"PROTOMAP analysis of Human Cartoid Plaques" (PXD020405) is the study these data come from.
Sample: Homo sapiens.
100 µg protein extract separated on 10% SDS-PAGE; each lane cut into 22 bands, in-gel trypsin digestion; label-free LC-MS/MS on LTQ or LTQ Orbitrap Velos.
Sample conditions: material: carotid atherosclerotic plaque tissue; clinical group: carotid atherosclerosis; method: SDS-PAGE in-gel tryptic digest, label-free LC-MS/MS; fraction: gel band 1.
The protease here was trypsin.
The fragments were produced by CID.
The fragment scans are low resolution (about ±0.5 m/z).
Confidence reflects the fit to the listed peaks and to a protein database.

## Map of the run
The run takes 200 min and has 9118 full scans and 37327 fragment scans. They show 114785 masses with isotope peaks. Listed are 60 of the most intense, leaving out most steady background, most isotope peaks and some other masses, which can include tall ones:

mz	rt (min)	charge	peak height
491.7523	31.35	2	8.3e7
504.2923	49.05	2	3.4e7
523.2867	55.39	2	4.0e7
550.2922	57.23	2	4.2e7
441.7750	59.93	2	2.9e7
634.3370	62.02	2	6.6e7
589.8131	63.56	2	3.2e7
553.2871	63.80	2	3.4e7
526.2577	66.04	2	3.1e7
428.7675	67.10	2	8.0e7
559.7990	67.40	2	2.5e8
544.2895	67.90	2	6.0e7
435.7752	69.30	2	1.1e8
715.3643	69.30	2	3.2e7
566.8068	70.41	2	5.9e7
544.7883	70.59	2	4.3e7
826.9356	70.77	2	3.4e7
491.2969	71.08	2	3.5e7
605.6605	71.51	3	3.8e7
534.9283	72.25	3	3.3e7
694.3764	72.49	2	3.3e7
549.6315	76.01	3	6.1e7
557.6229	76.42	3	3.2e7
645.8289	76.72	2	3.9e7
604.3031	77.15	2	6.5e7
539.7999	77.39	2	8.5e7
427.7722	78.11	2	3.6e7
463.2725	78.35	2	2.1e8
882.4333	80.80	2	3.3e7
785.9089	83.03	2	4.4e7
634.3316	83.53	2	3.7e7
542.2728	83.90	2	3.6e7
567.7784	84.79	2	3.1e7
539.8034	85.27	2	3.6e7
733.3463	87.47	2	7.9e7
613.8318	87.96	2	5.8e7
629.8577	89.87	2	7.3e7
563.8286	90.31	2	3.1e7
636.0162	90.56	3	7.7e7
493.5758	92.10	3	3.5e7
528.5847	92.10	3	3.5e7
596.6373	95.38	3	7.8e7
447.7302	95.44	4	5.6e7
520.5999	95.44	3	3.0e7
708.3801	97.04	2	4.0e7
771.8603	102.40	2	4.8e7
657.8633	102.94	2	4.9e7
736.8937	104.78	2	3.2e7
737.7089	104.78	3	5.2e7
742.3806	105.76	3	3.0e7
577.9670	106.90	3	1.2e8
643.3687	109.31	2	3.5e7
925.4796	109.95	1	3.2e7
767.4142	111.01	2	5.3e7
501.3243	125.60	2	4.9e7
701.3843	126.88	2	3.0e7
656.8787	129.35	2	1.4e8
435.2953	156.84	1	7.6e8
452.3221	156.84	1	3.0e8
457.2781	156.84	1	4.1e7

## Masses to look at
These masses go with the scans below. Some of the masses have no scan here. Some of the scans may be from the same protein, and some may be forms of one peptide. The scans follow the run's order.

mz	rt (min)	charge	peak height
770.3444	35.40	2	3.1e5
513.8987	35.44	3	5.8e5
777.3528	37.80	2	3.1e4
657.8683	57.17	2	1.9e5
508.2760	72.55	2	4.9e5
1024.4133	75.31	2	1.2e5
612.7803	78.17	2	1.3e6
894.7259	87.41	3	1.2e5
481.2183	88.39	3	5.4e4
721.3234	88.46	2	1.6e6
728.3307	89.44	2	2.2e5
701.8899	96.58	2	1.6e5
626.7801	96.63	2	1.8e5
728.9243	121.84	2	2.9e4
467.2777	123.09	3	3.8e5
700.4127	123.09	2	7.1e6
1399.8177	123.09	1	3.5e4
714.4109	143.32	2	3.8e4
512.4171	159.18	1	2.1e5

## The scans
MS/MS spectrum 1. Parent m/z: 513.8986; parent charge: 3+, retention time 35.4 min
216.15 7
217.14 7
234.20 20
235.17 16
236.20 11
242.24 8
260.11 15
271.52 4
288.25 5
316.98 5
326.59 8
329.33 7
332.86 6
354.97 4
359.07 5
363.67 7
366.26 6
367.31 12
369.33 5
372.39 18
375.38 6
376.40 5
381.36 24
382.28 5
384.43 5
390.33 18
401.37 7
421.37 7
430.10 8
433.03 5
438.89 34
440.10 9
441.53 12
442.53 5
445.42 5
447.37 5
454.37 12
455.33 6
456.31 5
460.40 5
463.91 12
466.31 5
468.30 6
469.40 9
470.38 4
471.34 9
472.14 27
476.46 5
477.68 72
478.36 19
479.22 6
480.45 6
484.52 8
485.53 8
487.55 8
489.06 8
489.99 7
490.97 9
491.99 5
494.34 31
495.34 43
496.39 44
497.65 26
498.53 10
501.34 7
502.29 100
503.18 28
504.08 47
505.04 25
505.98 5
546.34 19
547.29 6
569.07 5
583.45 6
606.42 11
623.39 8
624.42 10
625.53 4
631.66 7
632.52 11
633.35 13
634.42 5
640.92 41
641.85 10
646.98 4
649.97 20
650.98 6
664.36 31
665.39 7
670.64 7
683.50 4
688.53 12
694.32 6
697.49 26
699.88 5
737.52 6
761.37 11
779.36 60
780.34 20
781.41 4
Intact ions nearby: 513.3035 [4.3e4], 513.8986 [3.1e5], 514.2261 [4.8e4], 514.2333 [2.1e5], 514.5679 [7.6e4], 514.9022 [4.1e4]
Assigned peaks: 260.11 = y2 +LK; 664.36 = y5 +C[Carbamidomethyl]ED; 779.36 = y6 +D; 390.33 = y6(2+); 454.37 = y7(2+) +Q; 497.65 = y8(2+) +S; 606.42 = y10(2+) +GC[Carbamidomethyl]; 649.97 = y11(2+) +S; 329.33 = b3 +KLS; 546.34 = b5 +GC[Carbamidomethyl]; 633.35 = b6 +S; 761.37 = b7 +Q; 438.89 = b8(2+) +D; 640.92 = b11(2+) +C[Carbamidomethyl]ED; 372.39 = b7-18(2+); 381.36 = b7(2+) or y6-18(2+); 697.49 = b12(2+) or y12-18(2+); 547.29 = b5 iso1; 634.42 = b6 iso1; 665.39 = y5 iso1; 780.34 = y6 iso1
First choice: KLSGC[Carbamidomethyl]SQDC[Carbamidomethyl]EDLK [99%]

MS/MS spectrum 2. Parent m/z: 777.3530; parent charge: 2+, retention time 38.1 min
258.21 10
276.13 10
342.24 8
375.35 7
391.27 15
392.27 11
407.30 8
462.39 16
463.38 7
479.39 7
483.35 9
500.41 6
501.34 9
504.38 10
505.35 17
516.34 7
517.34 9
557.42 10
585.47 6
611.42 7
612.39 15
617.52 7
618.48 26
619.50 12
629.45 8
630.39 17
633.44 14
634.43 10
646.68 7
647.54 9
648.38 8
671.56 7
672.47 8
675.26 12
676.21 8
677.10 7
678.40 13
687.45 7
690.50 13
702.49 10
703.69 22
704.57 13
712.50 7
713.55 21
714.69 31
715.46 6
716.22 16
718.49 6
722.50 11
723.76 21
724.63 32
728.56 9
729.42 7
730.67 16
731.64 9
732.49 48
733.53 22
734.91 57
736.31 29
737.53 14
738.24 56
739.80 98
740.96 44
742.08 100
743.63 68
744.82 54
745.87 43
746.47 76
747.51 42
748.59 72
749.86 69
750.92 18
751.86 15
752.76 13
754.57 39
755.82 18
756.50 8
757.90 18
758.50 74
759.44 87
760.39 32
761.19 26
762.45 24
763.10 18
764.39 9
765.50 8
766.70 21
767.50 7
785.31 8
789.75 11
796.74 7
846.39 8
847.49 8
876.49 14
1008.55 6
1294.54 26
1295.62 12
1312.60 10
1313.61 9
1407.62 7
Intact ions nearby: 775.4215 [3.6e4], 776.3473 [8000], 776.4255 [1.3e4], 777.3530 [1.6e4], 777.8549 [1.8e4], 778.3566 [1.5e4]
Assigned peaks: 375.35 = y3 +DLK; 504.38 = y4 +E; 678.40 = y5 +C[Propionamide]; 1008.55 = y8 +SQD; 1312.60 = y11 +SGC[Carbamidomethyl]; 713.55 = y12(2+) +L; 633.44 = b6; 876.49 = b8 +QD; 1294.54 = b11 +C[Propionamide]ED; 1295.62 = b11 iso1; 1313.61 = y11 iso1
First choice: KLSGC[Carbamidomethyl]SQDC[Propionamide]EDLK [40%]

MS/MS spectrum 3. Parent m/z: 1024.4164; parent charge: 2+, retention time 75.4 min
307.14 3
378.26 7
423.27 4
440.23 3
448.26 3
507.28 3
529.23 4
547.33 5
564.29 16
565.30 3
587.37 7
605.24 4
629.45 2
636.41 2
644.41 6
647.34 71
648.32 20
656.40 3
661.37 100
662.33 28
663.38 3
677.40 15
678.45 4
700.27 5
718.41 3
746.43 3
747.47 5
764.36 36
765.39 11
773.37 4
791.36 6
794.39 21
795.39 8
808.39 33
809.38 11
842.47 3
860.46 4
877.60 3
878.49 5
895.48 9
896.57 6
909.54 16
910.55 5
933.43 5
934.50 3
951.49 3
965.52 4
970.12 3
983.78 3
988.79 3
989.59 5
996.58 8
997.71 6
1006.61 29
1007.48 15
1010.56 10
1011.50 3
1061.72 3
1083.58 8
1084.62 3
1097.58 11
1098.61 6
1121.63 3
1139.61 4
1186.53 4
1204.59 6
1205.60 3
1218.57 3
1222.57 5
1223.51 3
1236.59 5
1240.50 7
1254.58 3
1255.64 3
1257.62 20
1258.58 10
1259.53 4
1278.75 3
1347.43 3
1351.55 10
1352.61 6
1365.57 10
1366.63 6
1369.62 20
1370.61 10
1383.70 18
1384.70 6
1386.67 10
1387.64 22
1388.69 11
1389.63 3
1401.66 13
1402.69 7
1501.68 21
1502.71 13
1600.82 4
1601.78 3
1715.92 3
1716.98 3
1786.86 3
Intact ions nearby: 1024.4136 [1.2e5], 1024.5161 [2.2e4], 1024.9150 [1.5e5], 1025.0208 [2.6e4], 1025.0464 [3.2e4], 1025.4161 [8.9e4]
Assigned peaks: 564.29 = y4; 661.37 = y5 +P; 808.39 = y6 +F; 909.54 = y7 +T; 1010.56 = y8 +T; 1097.58 = y9 +S; 1257.62 = y10 +C[Carbamidomethyl]; 629.45 = y10(2+); 1386.67 = y11 +E; 1501.68 = y12 +D; 1600.82 = y13 +V; 1715.92 = y14 +D; 1786.86 = y15 +A; 448.26 = b4; 662.33 = b6 +VD; 791.36 = b7 +E; 951.49 = b8 +C[Carbamidomethyl]; 1139.61 = b10 +ST; 1240.50 = b11 +T; 1387.64 = b12 +F; 529.23 = b5-18; 773.37 = b7-18; 933.43 = b8-18; 1222.57 = b11-18; 1369.62 = b12-18 or y11-17; 565.30 = y4 iso1; 663.38 = b6 iso1; 809.38 = y6 iso1; 910.55 = y7 iso1; 934.50 = b8-18 iso1; 1011.50 = y8 iso1; 1098.61 = y9 iso1; 1223.51 = b11-18 iso1; 1258.58 = y10 iso1; 1388.69 = b12 iso1; 1502.71 = y12 iso1; 1601.78 = y13 iso1; 1716.98 = y14 iso1
First choice: TC[Carbamidomethyl]ADVDEC[Carbamidomethyl]STTFPC[Propionamide]SQR [70%]

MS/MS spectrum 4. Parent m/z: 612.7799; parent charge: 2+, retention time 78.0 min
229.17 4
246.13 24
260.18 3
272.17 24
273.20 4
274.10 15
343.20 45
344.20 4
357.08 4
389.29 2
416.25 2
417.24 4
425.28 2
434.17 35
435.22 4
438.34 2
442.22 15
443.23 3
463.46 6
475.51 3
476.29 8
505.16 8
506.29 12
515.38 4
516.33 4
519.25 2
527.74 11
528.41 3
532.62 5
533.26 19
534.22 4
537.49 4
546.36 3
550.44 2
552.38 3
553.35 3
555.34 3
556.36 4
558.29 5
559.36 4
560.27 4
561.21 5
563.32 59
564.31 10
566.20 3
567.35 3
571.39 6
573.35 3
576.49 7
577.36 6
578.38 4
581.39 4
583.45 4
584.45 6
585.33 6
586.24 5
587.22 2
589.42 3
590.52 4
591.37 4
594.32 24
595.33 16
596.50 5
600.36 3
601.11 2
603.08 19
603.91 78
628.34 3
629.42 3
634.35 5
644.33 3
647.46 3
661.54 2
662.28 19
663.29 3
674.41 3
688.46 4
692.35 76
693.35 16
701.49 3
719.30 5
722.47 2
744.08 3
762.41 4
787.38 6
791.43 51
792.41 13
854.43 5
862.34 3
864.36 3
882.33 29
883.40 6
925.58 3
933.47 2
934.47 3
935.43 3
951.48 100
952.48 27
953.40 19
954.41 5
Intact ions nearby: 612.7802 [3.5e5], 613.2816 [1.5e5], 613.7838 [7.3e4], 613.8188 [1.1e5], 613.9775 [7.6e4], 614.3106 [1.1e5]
Assigned peaks: 272.17 = y2 +PR; 343.20 = y3 +A; 506.29 = y4 +Y; 563.32 = y5 +G; 692.35 = y6 +E; 791.43 = y7 +V; 951.48 = y8 +C[Carbamidomethyl]; 476.29 = y8(2+); 274.10 = b2 +C[Carbamidomethyl]L; 434.17 = b3 +C[Carbamidomethyl]; 533.26 = b4 +V; 662.28 = b5 +E; 719.30 = b6 +G; 882.33 = b7 +Y; 953.40 = b8 +A; 933.47 = y8-18; 934.47 = y8-17; 416.25 = b3-18; 644.33 = b5-18; 864.36 = b7-18; 935.43 = b8-18; 246.13 = a2; 603.91 = parent-18(2+); 435.22 = b3 iso1; 534.22 = b4 iso1; 564.31 = y5 iso1; 663.29 = b5 iso1; 693.35 = y6 iso1; 792.41 = y7 iso1; 883.40 = b7 iso1; 952.48 = y8 iso1; 954.41 = b8 iso1
First choice: C[Carbamidomethyl]LC[Carbamidomethyl]VEGYAPR [99%]

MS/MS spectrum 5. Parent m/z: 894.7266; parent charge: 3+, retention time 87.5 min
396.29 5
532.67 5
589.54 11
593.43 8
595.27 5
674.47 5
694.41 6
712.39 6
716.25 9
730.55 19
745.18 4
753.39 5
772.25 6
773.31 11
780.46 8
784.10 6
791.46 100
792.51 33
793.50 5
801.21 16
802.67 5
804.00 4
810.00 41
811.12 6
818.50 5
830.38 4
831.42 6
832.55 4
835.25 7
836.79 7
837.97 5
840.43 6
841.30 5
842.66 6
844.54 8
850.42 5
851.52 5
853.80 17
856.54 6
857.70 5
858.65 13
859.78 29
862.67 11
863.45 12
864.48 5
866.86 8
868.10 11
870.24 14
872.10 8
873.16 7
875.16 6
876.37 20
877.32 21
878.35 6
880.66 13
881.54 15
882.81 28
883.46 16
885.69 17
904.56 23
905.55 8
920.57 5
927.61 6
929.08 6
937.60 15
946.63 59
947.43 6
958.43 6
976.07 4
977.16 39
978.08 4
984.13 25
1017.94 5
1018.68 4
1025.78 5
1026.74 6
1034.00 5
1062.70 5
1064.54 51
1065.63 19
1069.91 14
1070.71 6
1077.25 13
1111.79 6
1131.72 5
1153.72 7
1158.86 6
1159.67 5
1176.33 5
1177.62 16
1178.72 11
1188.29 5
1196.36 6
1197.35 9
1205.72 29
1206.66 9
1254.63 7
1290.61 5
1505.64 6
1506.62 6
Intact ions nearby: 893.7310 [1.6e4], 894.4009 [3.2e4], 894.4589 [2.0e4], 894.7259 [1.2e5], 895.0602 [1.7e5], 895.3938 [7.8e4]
Assigned peaks: 593.43 = y5; 694.41 = y6 +T; 791.46 = y7 +P; 396.29 = y7(2+); 904.56 = y8 +L; 1064.54 = y9 +C[Carbamidomethyl]; 1177.62 = y10 +L; 589.54 = y10(2+); 977.16 = y17(2+); 1069.91 = y19(2+) +SV; 1205.72 = y21(2+) +PC[Propionamide]; 844.54 = b8; 958.43 = b9 +N; 1290.61 = b12 +GDC[Carbamidomethyl]; 1505.64 = b14 +SQ; 753.39 = b14(2+); 810.00 = b15(2+) +L; 946.63 = b17(2+) +C[Carbamidomethyl]L; 712.39 = b7-18; 937.60 = b17-18(2+); 792.51 = y7 iso1; 905.55 = y8 iso1; 1065.63 = y9 iso1; 1178.72 = y10 iso1; 1506.62 = b14 iso1
First choice: GTNPC[Propionamide]SVNNGDC[Carbamidomethyl]SQLC[Carbamidomethyl]LPTSETTR [70%]

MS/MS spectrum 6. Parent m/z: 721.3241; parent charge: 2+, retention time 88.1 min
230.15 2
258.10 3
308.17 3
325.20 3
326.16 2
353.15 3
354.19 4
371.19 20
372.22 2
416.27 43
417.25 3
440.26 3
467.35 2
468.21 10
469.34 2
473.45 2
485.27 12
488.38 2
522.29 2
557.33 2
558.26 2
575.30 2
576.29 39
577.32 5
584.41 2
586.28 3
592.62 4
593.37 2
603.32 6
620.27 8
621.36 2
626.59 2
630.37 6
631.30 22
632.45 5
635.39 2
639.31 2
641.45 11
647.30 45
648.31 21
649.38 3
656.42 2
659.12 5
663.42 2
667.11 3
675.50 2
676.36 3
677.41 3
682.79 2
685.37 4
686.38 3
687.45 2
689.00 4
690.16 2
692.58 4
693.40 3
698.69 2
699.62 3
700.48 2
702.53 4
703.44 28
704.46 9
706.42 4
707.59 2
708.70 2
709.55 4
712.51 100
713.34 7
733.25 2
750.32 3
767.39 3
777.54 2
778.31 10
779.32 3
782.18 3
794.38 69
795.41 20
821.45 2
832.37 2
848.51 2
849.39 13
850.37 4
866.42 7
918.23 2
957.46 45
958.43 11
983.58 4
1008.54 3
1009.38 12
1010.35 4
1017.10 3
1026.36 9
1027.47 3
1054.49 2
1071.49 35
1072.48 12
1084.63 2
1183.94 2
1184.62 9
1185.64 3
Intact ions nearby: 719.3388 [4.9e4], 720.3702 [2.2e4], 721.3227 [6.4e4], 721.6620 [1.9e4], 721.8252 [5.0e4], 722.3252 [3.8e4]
Assigned peaks: 416.27 = y4; 576.29 = y5 +C[Carbamidomethyl]; 647.30 = y6 +A; 794.38 = y7 +F; 957.46 = y8 +Y; 1071.49 = y9 +N; 1184.62 = y10 +L; 641.45 = y11(2+) +P; 258.10 = b2 +C[Carbamidomethyl]P; 371.19 = b3 +L; 485.27 = b4 +N; 648.31 = b5 +Y; 795.41 = b6 +F; 866.42 = b7 +A; 1026.36 = b8 +C[Carbamidomethyl]; 1054.49 = y9-17; 353.15 = b3-18; 468.21 = b4-17; 631.30 = b5-17; 778.31 = b6-17; 849.39 = b7-17; 1009.38 = b8-17; 620.27 = a5; 767.39 = a6; 712.51 = parent-18(2+); 372.22 = b3 iso1; 417.25 = y4 iso1; 469.34 = b4-17 iso1; 577.32 = y5 iso1; 632.45 = b5-17 iso1; 649.38 = b5 iso1; 779.32 = b6-17 iso1; 850.37 = b7-17 iso1; 958.43 = y8 iso1; 1010.35 = b8-17 iso1; 1027.47 = b8 iso1; 1072.48 = y9 iso1; 1185.64 = y10 iso1
First choice: C[Carbamidomethyl]PLNYFAC[Carbamidomethyl]PSGR [99%]

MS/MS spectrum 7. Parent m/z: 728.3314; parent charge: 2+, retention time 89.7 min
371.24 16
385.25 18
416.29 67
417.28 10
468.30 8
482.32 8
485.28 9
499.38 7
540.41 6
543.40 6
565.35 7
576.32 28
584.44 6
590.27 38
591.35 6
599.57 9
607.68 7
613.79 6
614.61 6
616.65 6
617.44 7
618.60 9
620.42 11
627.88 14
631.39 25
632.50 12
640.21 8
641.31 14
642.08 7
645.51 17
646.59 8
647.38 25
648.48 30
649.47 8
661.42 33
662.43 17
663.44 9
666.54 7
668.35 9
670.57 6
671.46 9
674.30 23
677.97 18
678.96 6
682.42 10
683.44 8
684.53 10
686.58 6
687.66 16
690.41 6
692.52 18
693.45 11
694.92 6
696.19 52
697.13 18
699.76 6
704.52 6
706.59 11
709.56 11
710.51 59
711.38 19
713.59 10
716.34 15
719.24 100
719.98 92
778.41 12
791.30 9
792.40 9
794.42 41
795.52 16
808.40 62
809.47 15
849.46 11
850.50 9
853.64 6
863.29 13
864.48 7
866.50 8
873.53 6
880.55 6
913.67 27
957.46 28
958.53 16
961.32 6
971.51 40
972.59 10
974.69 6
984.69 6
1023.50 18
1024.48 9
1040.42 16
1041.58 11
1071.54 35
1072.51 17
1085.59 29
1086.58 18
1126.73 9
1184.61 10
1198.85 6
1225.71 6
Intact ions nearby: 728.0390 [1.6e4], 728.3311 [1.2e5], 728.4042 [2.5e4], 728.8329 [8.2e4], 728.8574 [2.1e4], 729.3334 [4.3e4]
Against scan 6, the neutral mass is about 14.01 Da heavier. Recurring here: scan 6's b3, b4, b7 and y4. Moved by the same mass: that scan's b8 to 1040.42, y5 to 590.27, y6 to 661.42, y7 to 808.40, y8 to 971.51.
Assigned peaks: 416.29 = y4; 590.27 = y5 +C[Propionamide]; 661.42 = y6 +A; 808.40 = y7 +F; 971.51 = y8 +Y; 1085.59 = y9 +N; 543.40 = y9(2+); 371.24 = b3 +C[Carbamidomethyl]PL; 485.28 = b4 +N; 866.50 = b7 +YFA; 1040.42 = b8 +C[Propionamide]; 468.30 = b4-17; 631.39 = b5-17; 778.41 = b6-17; 849.46 = b7-17; 1023.50 = b8-17; 620.42 = a5; 648.48 = y11(2+) or b5; 719.24 = parent-18(2+); 417.28 = y4 iso1; 591.35 = y5 iso1; 632.50 = b5-17 iso1; 662.43 = y6 iso1; 809.47 = y7 iso1; 972.59 = y8 iso1; 1024.48 = b8-17 iso1; 1041.58 = b8 iso1; 1086.58 = y9 iso1
First choice: C[Carbamidomethyl]PLNYFAC[Propionamide]PSGR [90%]

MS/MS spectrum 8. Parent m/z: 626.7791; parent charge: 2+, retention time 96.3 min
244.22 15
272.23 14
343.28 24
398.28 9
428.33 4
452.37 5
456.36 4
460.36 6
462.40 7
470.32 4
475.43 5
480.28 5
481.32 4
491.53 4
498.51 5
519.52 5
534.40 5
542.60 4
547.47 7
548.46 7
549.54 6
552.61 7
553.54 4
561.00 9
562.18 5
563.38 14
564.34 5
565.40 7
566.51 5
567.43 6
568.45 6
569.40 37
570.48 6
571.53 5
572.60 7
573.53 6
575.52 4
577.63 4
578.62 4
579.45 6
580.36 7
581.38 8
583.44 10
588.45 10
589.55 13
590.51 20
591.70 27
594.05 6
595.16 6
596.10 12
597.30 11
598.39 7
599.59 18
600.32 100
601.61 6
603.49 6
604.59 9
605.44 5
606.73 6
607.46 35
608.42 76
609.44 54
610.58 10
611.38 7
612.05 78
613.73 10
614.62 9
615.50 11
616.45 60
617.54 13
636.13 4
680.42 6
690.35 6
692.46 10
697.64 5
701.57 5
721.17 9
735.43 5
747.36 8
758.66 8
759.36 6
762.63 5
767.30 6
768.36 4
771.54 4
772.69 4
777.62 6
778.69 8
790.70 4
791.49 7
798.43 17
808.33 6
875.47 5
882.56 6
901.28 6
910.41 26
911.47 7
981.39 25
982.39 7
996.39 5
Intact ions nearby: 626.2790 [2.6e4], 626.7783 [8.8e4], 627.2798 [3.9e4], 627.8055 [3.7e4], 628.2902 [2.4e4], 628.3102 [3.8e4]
Assigned peaks: 272.23 = y2 +PR; 343.28 = y3 +A; 563.38 = y5 +GY; 692.46 = y6 +E; 791.49 = y7 +V; 690.35 = b5; 747.36 = b6 +G; 910.41 = b7 +Y; 981.39 = b8 +A; 564.34 = y5 iso1; 911.47 = b7 iso1; 982.39 = b8 iso1
First choice: [Formyl]-C[Carbamidomethyl]LC[Carbamidomethyl]VEGYAPR [35%]

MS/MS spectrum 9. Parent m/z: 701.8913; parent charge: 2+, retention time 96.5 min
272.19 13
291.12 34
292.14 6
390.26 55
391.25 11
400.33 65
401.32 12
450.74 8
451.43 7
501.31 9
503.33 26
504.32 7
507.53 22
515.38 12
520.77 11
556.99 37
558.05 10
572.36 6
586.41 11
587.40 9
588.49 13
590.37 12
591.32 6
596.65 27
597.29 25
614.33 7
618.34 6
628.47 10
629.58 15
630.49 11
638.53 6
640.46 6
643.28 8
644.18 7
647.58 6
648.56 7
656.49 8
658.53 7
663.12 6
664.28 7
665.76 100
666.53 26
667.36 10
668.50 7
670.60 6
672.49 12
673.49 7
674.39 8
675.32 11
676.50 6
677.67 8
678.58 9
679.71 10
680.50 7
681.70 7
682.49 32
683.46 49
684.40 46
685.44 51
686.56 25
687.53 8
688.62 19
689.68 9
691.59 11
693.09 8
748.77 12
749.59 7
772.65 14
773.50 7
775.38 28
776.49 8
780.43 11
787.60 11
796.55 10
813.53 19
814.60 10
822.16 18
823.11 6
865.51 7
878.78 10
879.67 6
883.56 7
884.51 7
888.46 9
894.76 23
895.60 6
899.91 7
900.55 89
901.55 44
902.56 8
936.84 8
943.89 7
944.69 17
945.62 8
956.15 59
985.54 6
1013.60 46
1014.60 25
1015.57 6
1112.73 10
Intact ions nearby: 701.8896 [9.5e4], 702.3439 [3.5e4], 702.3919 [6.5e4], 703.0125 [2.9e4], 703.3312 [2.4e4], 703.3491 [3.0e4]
Assigned peaks: 272.19 = y2 +PR; 400.33 = y3 +K; 515.38 = y4 +D; 628.47 = y5 +L; 685.44 = y6 +G; 813.53 = y7 +Q; 900.55 = y8 +S; 450.74 = y8(2+); 1013.60 = y9 +I; 507.53 = y9(2+); 1112.73 = y10 +V; 556.99 = y10(2+); 291.12 = b2 +[Formyl]-YV; 390.26 = b3 +V; 503.33 = b4 +I; 590.37 = b5 +S; 775.38 = b7 +QG; 888.46 = b8 +L; 883.56 = y8-17; 572.36 = b5-18; 985.54 = b9-18; 391.25 = b3 iso1; 401.32 = y3 iso1; 504.32 = b4 iso1; 686.56 = y6 iso1; 776.49 = b7 iso1; 814.60 = y7 iso1; 901.55 = y8 iso1; 1014.60 = y9 iso1
First choice: [Formyl]-YVVISQGLDKPR [85%]

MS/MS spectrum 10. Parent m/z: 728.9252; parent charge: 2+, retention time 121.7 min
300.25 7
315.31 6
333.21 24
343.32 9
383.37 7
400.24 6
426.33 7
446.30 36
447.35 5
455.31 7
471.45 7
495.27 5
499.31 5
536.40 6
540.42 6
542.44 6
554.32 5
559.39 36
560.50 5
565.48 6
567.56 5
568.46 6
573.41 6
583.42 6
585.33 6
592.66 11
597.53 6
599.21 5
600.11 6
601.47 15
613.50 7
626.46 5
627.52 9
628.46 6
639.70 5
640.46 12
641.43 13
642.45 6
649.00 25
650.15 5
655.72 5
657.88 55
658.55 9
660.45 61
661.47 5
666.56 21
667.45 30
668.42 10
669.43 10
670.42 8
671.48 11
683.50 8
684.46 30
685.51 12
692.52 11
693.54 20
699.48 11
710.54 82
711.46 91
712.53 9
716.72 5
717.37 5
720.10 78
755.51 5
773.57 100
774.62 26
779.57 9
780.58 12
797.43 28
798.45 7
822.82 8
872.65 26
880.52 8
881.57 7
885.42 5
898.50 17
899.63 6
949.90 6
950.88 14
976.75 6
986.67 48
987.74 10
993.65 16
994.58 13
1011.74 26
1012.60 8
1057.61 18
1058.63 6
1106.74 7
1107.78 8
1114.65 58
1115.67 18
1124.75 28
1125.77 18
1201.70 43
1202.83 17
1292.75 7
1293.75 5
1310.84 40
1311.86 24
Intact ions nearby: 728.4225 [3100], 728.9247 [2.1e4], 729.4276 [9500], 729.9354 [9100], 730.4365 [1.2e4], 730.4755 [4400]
Assigned peaks: 333.21 = y2 +E[Carbamidomethyl]K; 446.30 = y3 +I; 559.39 = y4 +L; 660.45 = y5 +T; 773.57 = y6 +L; 872.65 = y7 +V; 986.67 = y8 +N; 1057.61 = y9 +A; 1114.65 = y10 +G; 1201.70 = y11 +S; 601.47 = y11(2+); 657.88 = y12(2+) +L; 693.54 = y13(2+) +A; 343.32 = b4; 400.24 = b5 +G; 471.45 = b6 +A; 585.33 = b7 +N; 684.46 = b8 +V; 797.43 = b9 +L; 898.50 = b10 +T; 1011.74 = b11 +L; 1124.75 = b12 +I; 1310.84 = b13 +E[Carbamidomethyl]; 542.44 = y4-17; 755.51 = y6-18; 667.45 = b8-17; 779.57 = b9-18; 780.58 = b9-17; 880.52 = b10-18; 993.65 = b11-18; 1106.74 = b12-18; 1107.78 = b12-17; 1292.75 = b13-18; 720.10 = parent-18(2+); 447.35 = y3 iso1; 560.50 = y4 iso1; 661.47 = y5 iso1; 668.42 = b8-17 iso1; 685.51 = b8 iso1; 774.62 = y6 iso1; 798.45 = b9 iso1; 899.63 = b10 iso1; 987.74 = y8 iso1; 1012.60 = b11 iso1; 1058.63 = y9 iso1; 1115.67 = y10 iso1; 1125.77 = b12 iso1; 1202.83 = y11 iso1; 1311.86 = b13 iso1
First choice: AALSGANVLTLIE[Carbamidomethyl]K [90%]

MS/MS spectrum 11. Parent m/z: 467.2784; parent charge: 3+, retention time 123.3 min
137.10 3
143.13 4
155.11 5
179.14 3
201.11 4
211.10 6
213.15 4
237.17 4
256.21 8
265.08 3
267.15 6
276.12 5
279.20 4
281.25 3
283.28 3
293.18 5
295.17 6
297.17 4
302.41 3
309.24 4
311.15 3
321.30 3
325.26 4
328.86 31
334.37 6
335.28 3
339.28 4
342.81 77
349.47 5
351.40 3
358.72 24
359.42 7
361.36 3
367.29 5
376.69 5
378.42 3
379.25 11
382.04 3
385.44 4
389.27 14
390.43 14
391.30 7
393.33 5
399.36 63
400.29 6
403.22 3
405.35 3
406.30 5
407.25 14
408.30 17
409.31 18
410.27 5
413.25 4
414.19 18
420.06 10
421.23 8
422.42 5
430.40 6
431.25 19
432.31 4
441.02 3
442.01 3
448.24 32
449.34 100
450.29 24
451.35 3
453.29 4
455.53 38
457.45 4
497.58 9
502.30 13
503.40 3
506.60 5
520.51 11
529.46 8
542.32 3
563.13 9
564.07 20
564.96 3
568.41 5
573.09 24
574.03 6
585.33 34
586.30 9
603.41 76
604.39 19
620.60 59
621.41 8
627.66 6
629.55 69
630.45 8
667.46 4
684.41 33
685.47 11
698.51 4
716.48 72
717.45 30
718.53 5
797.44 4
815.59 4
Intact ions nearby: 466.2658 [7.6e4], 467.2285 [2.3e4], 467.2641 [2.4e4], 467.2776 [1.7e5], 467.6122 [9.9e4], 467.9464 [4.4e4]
Relative to scan 10, this peptide measures about 57.02 Da lighter. Shared peaks include that scan's b7, b8 and b9. Shifted by that mass: that scan's y2 to 276.12, y3 to 389.27, y4 to 502.30, y5 to 603.41, y6 to 716.48.
Assigned peaks: 276.12 = y2 +EK; 389.27 = y3 +I; 502.30 = y4 +L; 603.41 = y5 +T; 716.48 = y6 +L; 358.72 = y6(2+); 815.59 = y7 +V; 408.30 = y7(2+); 573.09 = y11(2+); 629.55 = y12(2+) +L; 143.13 = b2 +AA; 256.21 = b3 +L; 585.33 = b7; 684.41 = b8 +V; 342.81 = b8(2+); 797.44 = b9 +L; 399.36 = b9(2+); 563.13 = b12(2+) +TLI; 698.51 = y6-18; 520.51 = y10-18(2+); 564.07 = y11-18(2+); 325.26 = b4-18; 453.29 = b6-18; 503.40 = y4 iso1; 586.30 = b7 iso1; 604.39 = y5 iso1; 685.47 = b8 iso1; 717.45 = y6 iso1
First choice: AALSGANVLTLIEK [99%]

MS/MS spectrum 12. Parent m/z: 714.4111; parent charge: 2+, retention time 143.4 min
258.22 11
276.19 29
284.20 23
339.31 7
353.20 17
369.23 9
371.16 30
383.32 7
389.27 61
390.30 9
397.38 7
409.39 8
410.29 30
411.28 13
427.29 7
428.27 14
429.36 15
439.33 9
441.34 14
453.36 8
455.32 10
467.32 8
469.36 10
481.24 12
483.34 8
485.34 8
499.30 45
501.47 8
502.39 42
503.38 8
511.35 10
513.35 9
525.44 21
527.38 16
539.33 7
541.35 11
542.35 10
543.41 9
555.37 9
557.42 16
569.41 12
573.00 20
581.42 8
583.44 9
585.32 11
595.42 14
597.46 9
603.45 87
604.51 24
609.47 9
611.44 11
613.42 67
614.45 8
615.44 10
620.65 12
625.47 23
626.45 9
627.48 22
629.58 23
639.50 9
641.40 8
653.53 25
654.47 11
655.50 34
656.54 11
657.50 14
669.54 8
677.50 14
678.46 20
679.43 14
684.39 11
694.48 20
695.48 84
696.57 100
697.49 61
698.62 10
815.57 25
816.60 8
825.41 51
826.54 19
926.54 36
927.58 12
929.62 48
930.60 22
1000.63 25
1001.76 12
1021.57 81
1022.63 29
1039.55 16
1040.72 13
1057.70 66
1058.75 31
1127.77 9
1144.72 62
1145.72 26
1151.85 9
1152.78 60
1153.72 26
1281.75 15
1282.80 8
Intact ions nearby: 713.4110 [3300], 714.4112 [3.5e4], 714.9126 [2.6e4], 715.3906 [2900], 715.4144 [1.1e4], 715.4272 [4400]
Against scan 11, the neutral mass is about 27.99 Da heavier. Recurring here: scan 11's y2, y3, y4, y5, y7, y11(2+) and y12(2+). Moved by the same mass: scan 11's b3 to 284.20, b7 to 613.42, b9 to 825.41.
Assigned peaks: 276.19 = y2 +EK; 389.27 = y3 +I; 502.39 = y4 +L; 603.45 = y5 +T; 815.57 = y7 +VL; 929.62 = y8 +N; 1000.63 = y9 +A; 1057.70 = y10 +G; 1144.72 = y11 +S; 573.00 = y11(2+); 629.58 = y12(2+) +L; 284.20 = b3 +[Formyl]-AAL; 371.16 = b4 +S; 428.27 = b5 +G; 499.30 = b6 +A; 613.42 = b7 +N; 825.41 = b9 +VL; 926.54 = b10 +T; 1039.55 = b11 +L; 1152.78 = b12 +I; 1281.75 = b13 +E; 258.22 = y2-18; 485.34 = y4-17; 353.20 = b4-18; 410.29 = b5-18; 481.24 = b6-18; 595.42 = b7-18; 694.48 = b8-18; 1021.57 = b11-18; 585.32 = a7 or y5-18; 390.30 = y3 iso1; 503.38 = y4 iso1; 604.51 = y5 iso1; 614.45 = b7 iso1; 816.60 = y7 iso1; 826.54 = b9 iso1; 927.58 = b10 iso1; 930.60 = y8 iso1; 1001.76 = y9 iso1; 1040.72 = b11 iso1; 1058.75 = y10 iso1; 1145.72 = y11 iso1; 1153.72 = b12 iso1; 1282.80 = b13 iso1
First choice: [Formyl]-AALSGANVLTLIEK [85%]

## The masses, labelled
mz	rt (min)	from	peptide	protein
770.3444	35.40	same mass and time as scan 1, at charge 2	KLSGC[Carbamidomethyl]SQDC[Carbamidomethyl]EDLK	LRP1
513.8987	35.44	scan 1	KLSGC[Carbamidomethyl]SQDC[Carbamidomethyl]EDLK	LRP1
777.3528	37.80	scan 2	KLSGC[Carbamidomethyl]SQDC[Propionamide]EDLK (only a guess)	LRP1, if the peptide is right
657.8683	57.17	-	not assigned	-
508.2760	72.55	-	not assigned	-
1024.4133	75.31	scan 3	TC[Carbamidomethyl]ADVDEC[Carbamidomethyl]STTFPC[Propionamide]SQR (uncertain)	LRP1, if the peptide is right
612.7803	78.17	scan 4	C[Carbamidomethyl]LC[Carbamidomethyl]VEGYAPR	LRP1
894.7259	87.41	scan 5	GTNPC[Propionamide]SVNNGDC[Carbamidomethyl]SQLC[Carbamidomethyl]LPTSETTR (uncertain)	LRP1, if the peptide is right
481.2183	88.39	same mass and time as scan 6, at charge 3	C[Carbamidomethyl]PLNYFAC[Carbamidomethyl]PSGR	LRP1
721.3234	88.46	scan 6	C[Carbamidomethyl]PLNYFAC[Carbamidomethyl]PSGR	LRP1
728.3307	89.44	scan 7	C[Carbamidomethyl]PLNYFAC[Propionamide]PSGR	LRP1
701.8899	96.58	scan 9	[Formyl]-YVVISQGLDKPR	LRP1
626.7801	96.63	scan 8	[Formyl]-C[Carbamidomethyl]LC[Carbamidomethyl]VEGYAPR (only a guess)	LRP1, if the peptide is right
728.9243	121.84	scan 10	AALSGANVLTLIE[Carbamidomethyl]K	LRP1
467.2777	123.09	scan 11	AALSGANVLTLIEK	LRP1
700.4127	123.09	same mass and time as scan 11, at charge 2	AALSGANVLTLIEK	LRP1
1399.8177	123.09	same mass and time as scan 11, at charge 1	AALSGANVLTLIEK	LRP1
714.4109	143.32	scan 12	[Formyl]-AALSGANVLTLIEK	LRP1
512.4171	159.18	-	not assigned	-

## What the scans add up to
- Scans 1, 4, 6, 7, 9, 10, 11 and 12: 5 peptides of Prolow-density lipoprotein receptor-related protein 1 (LRP1, Q07954). These scans cover residues 2000-2011, 2361-2374, 2696-2707, 2948-2960 and 3005-3014 of its 4544 residues. Scans 2, 3, 5 and 8 may belong here too.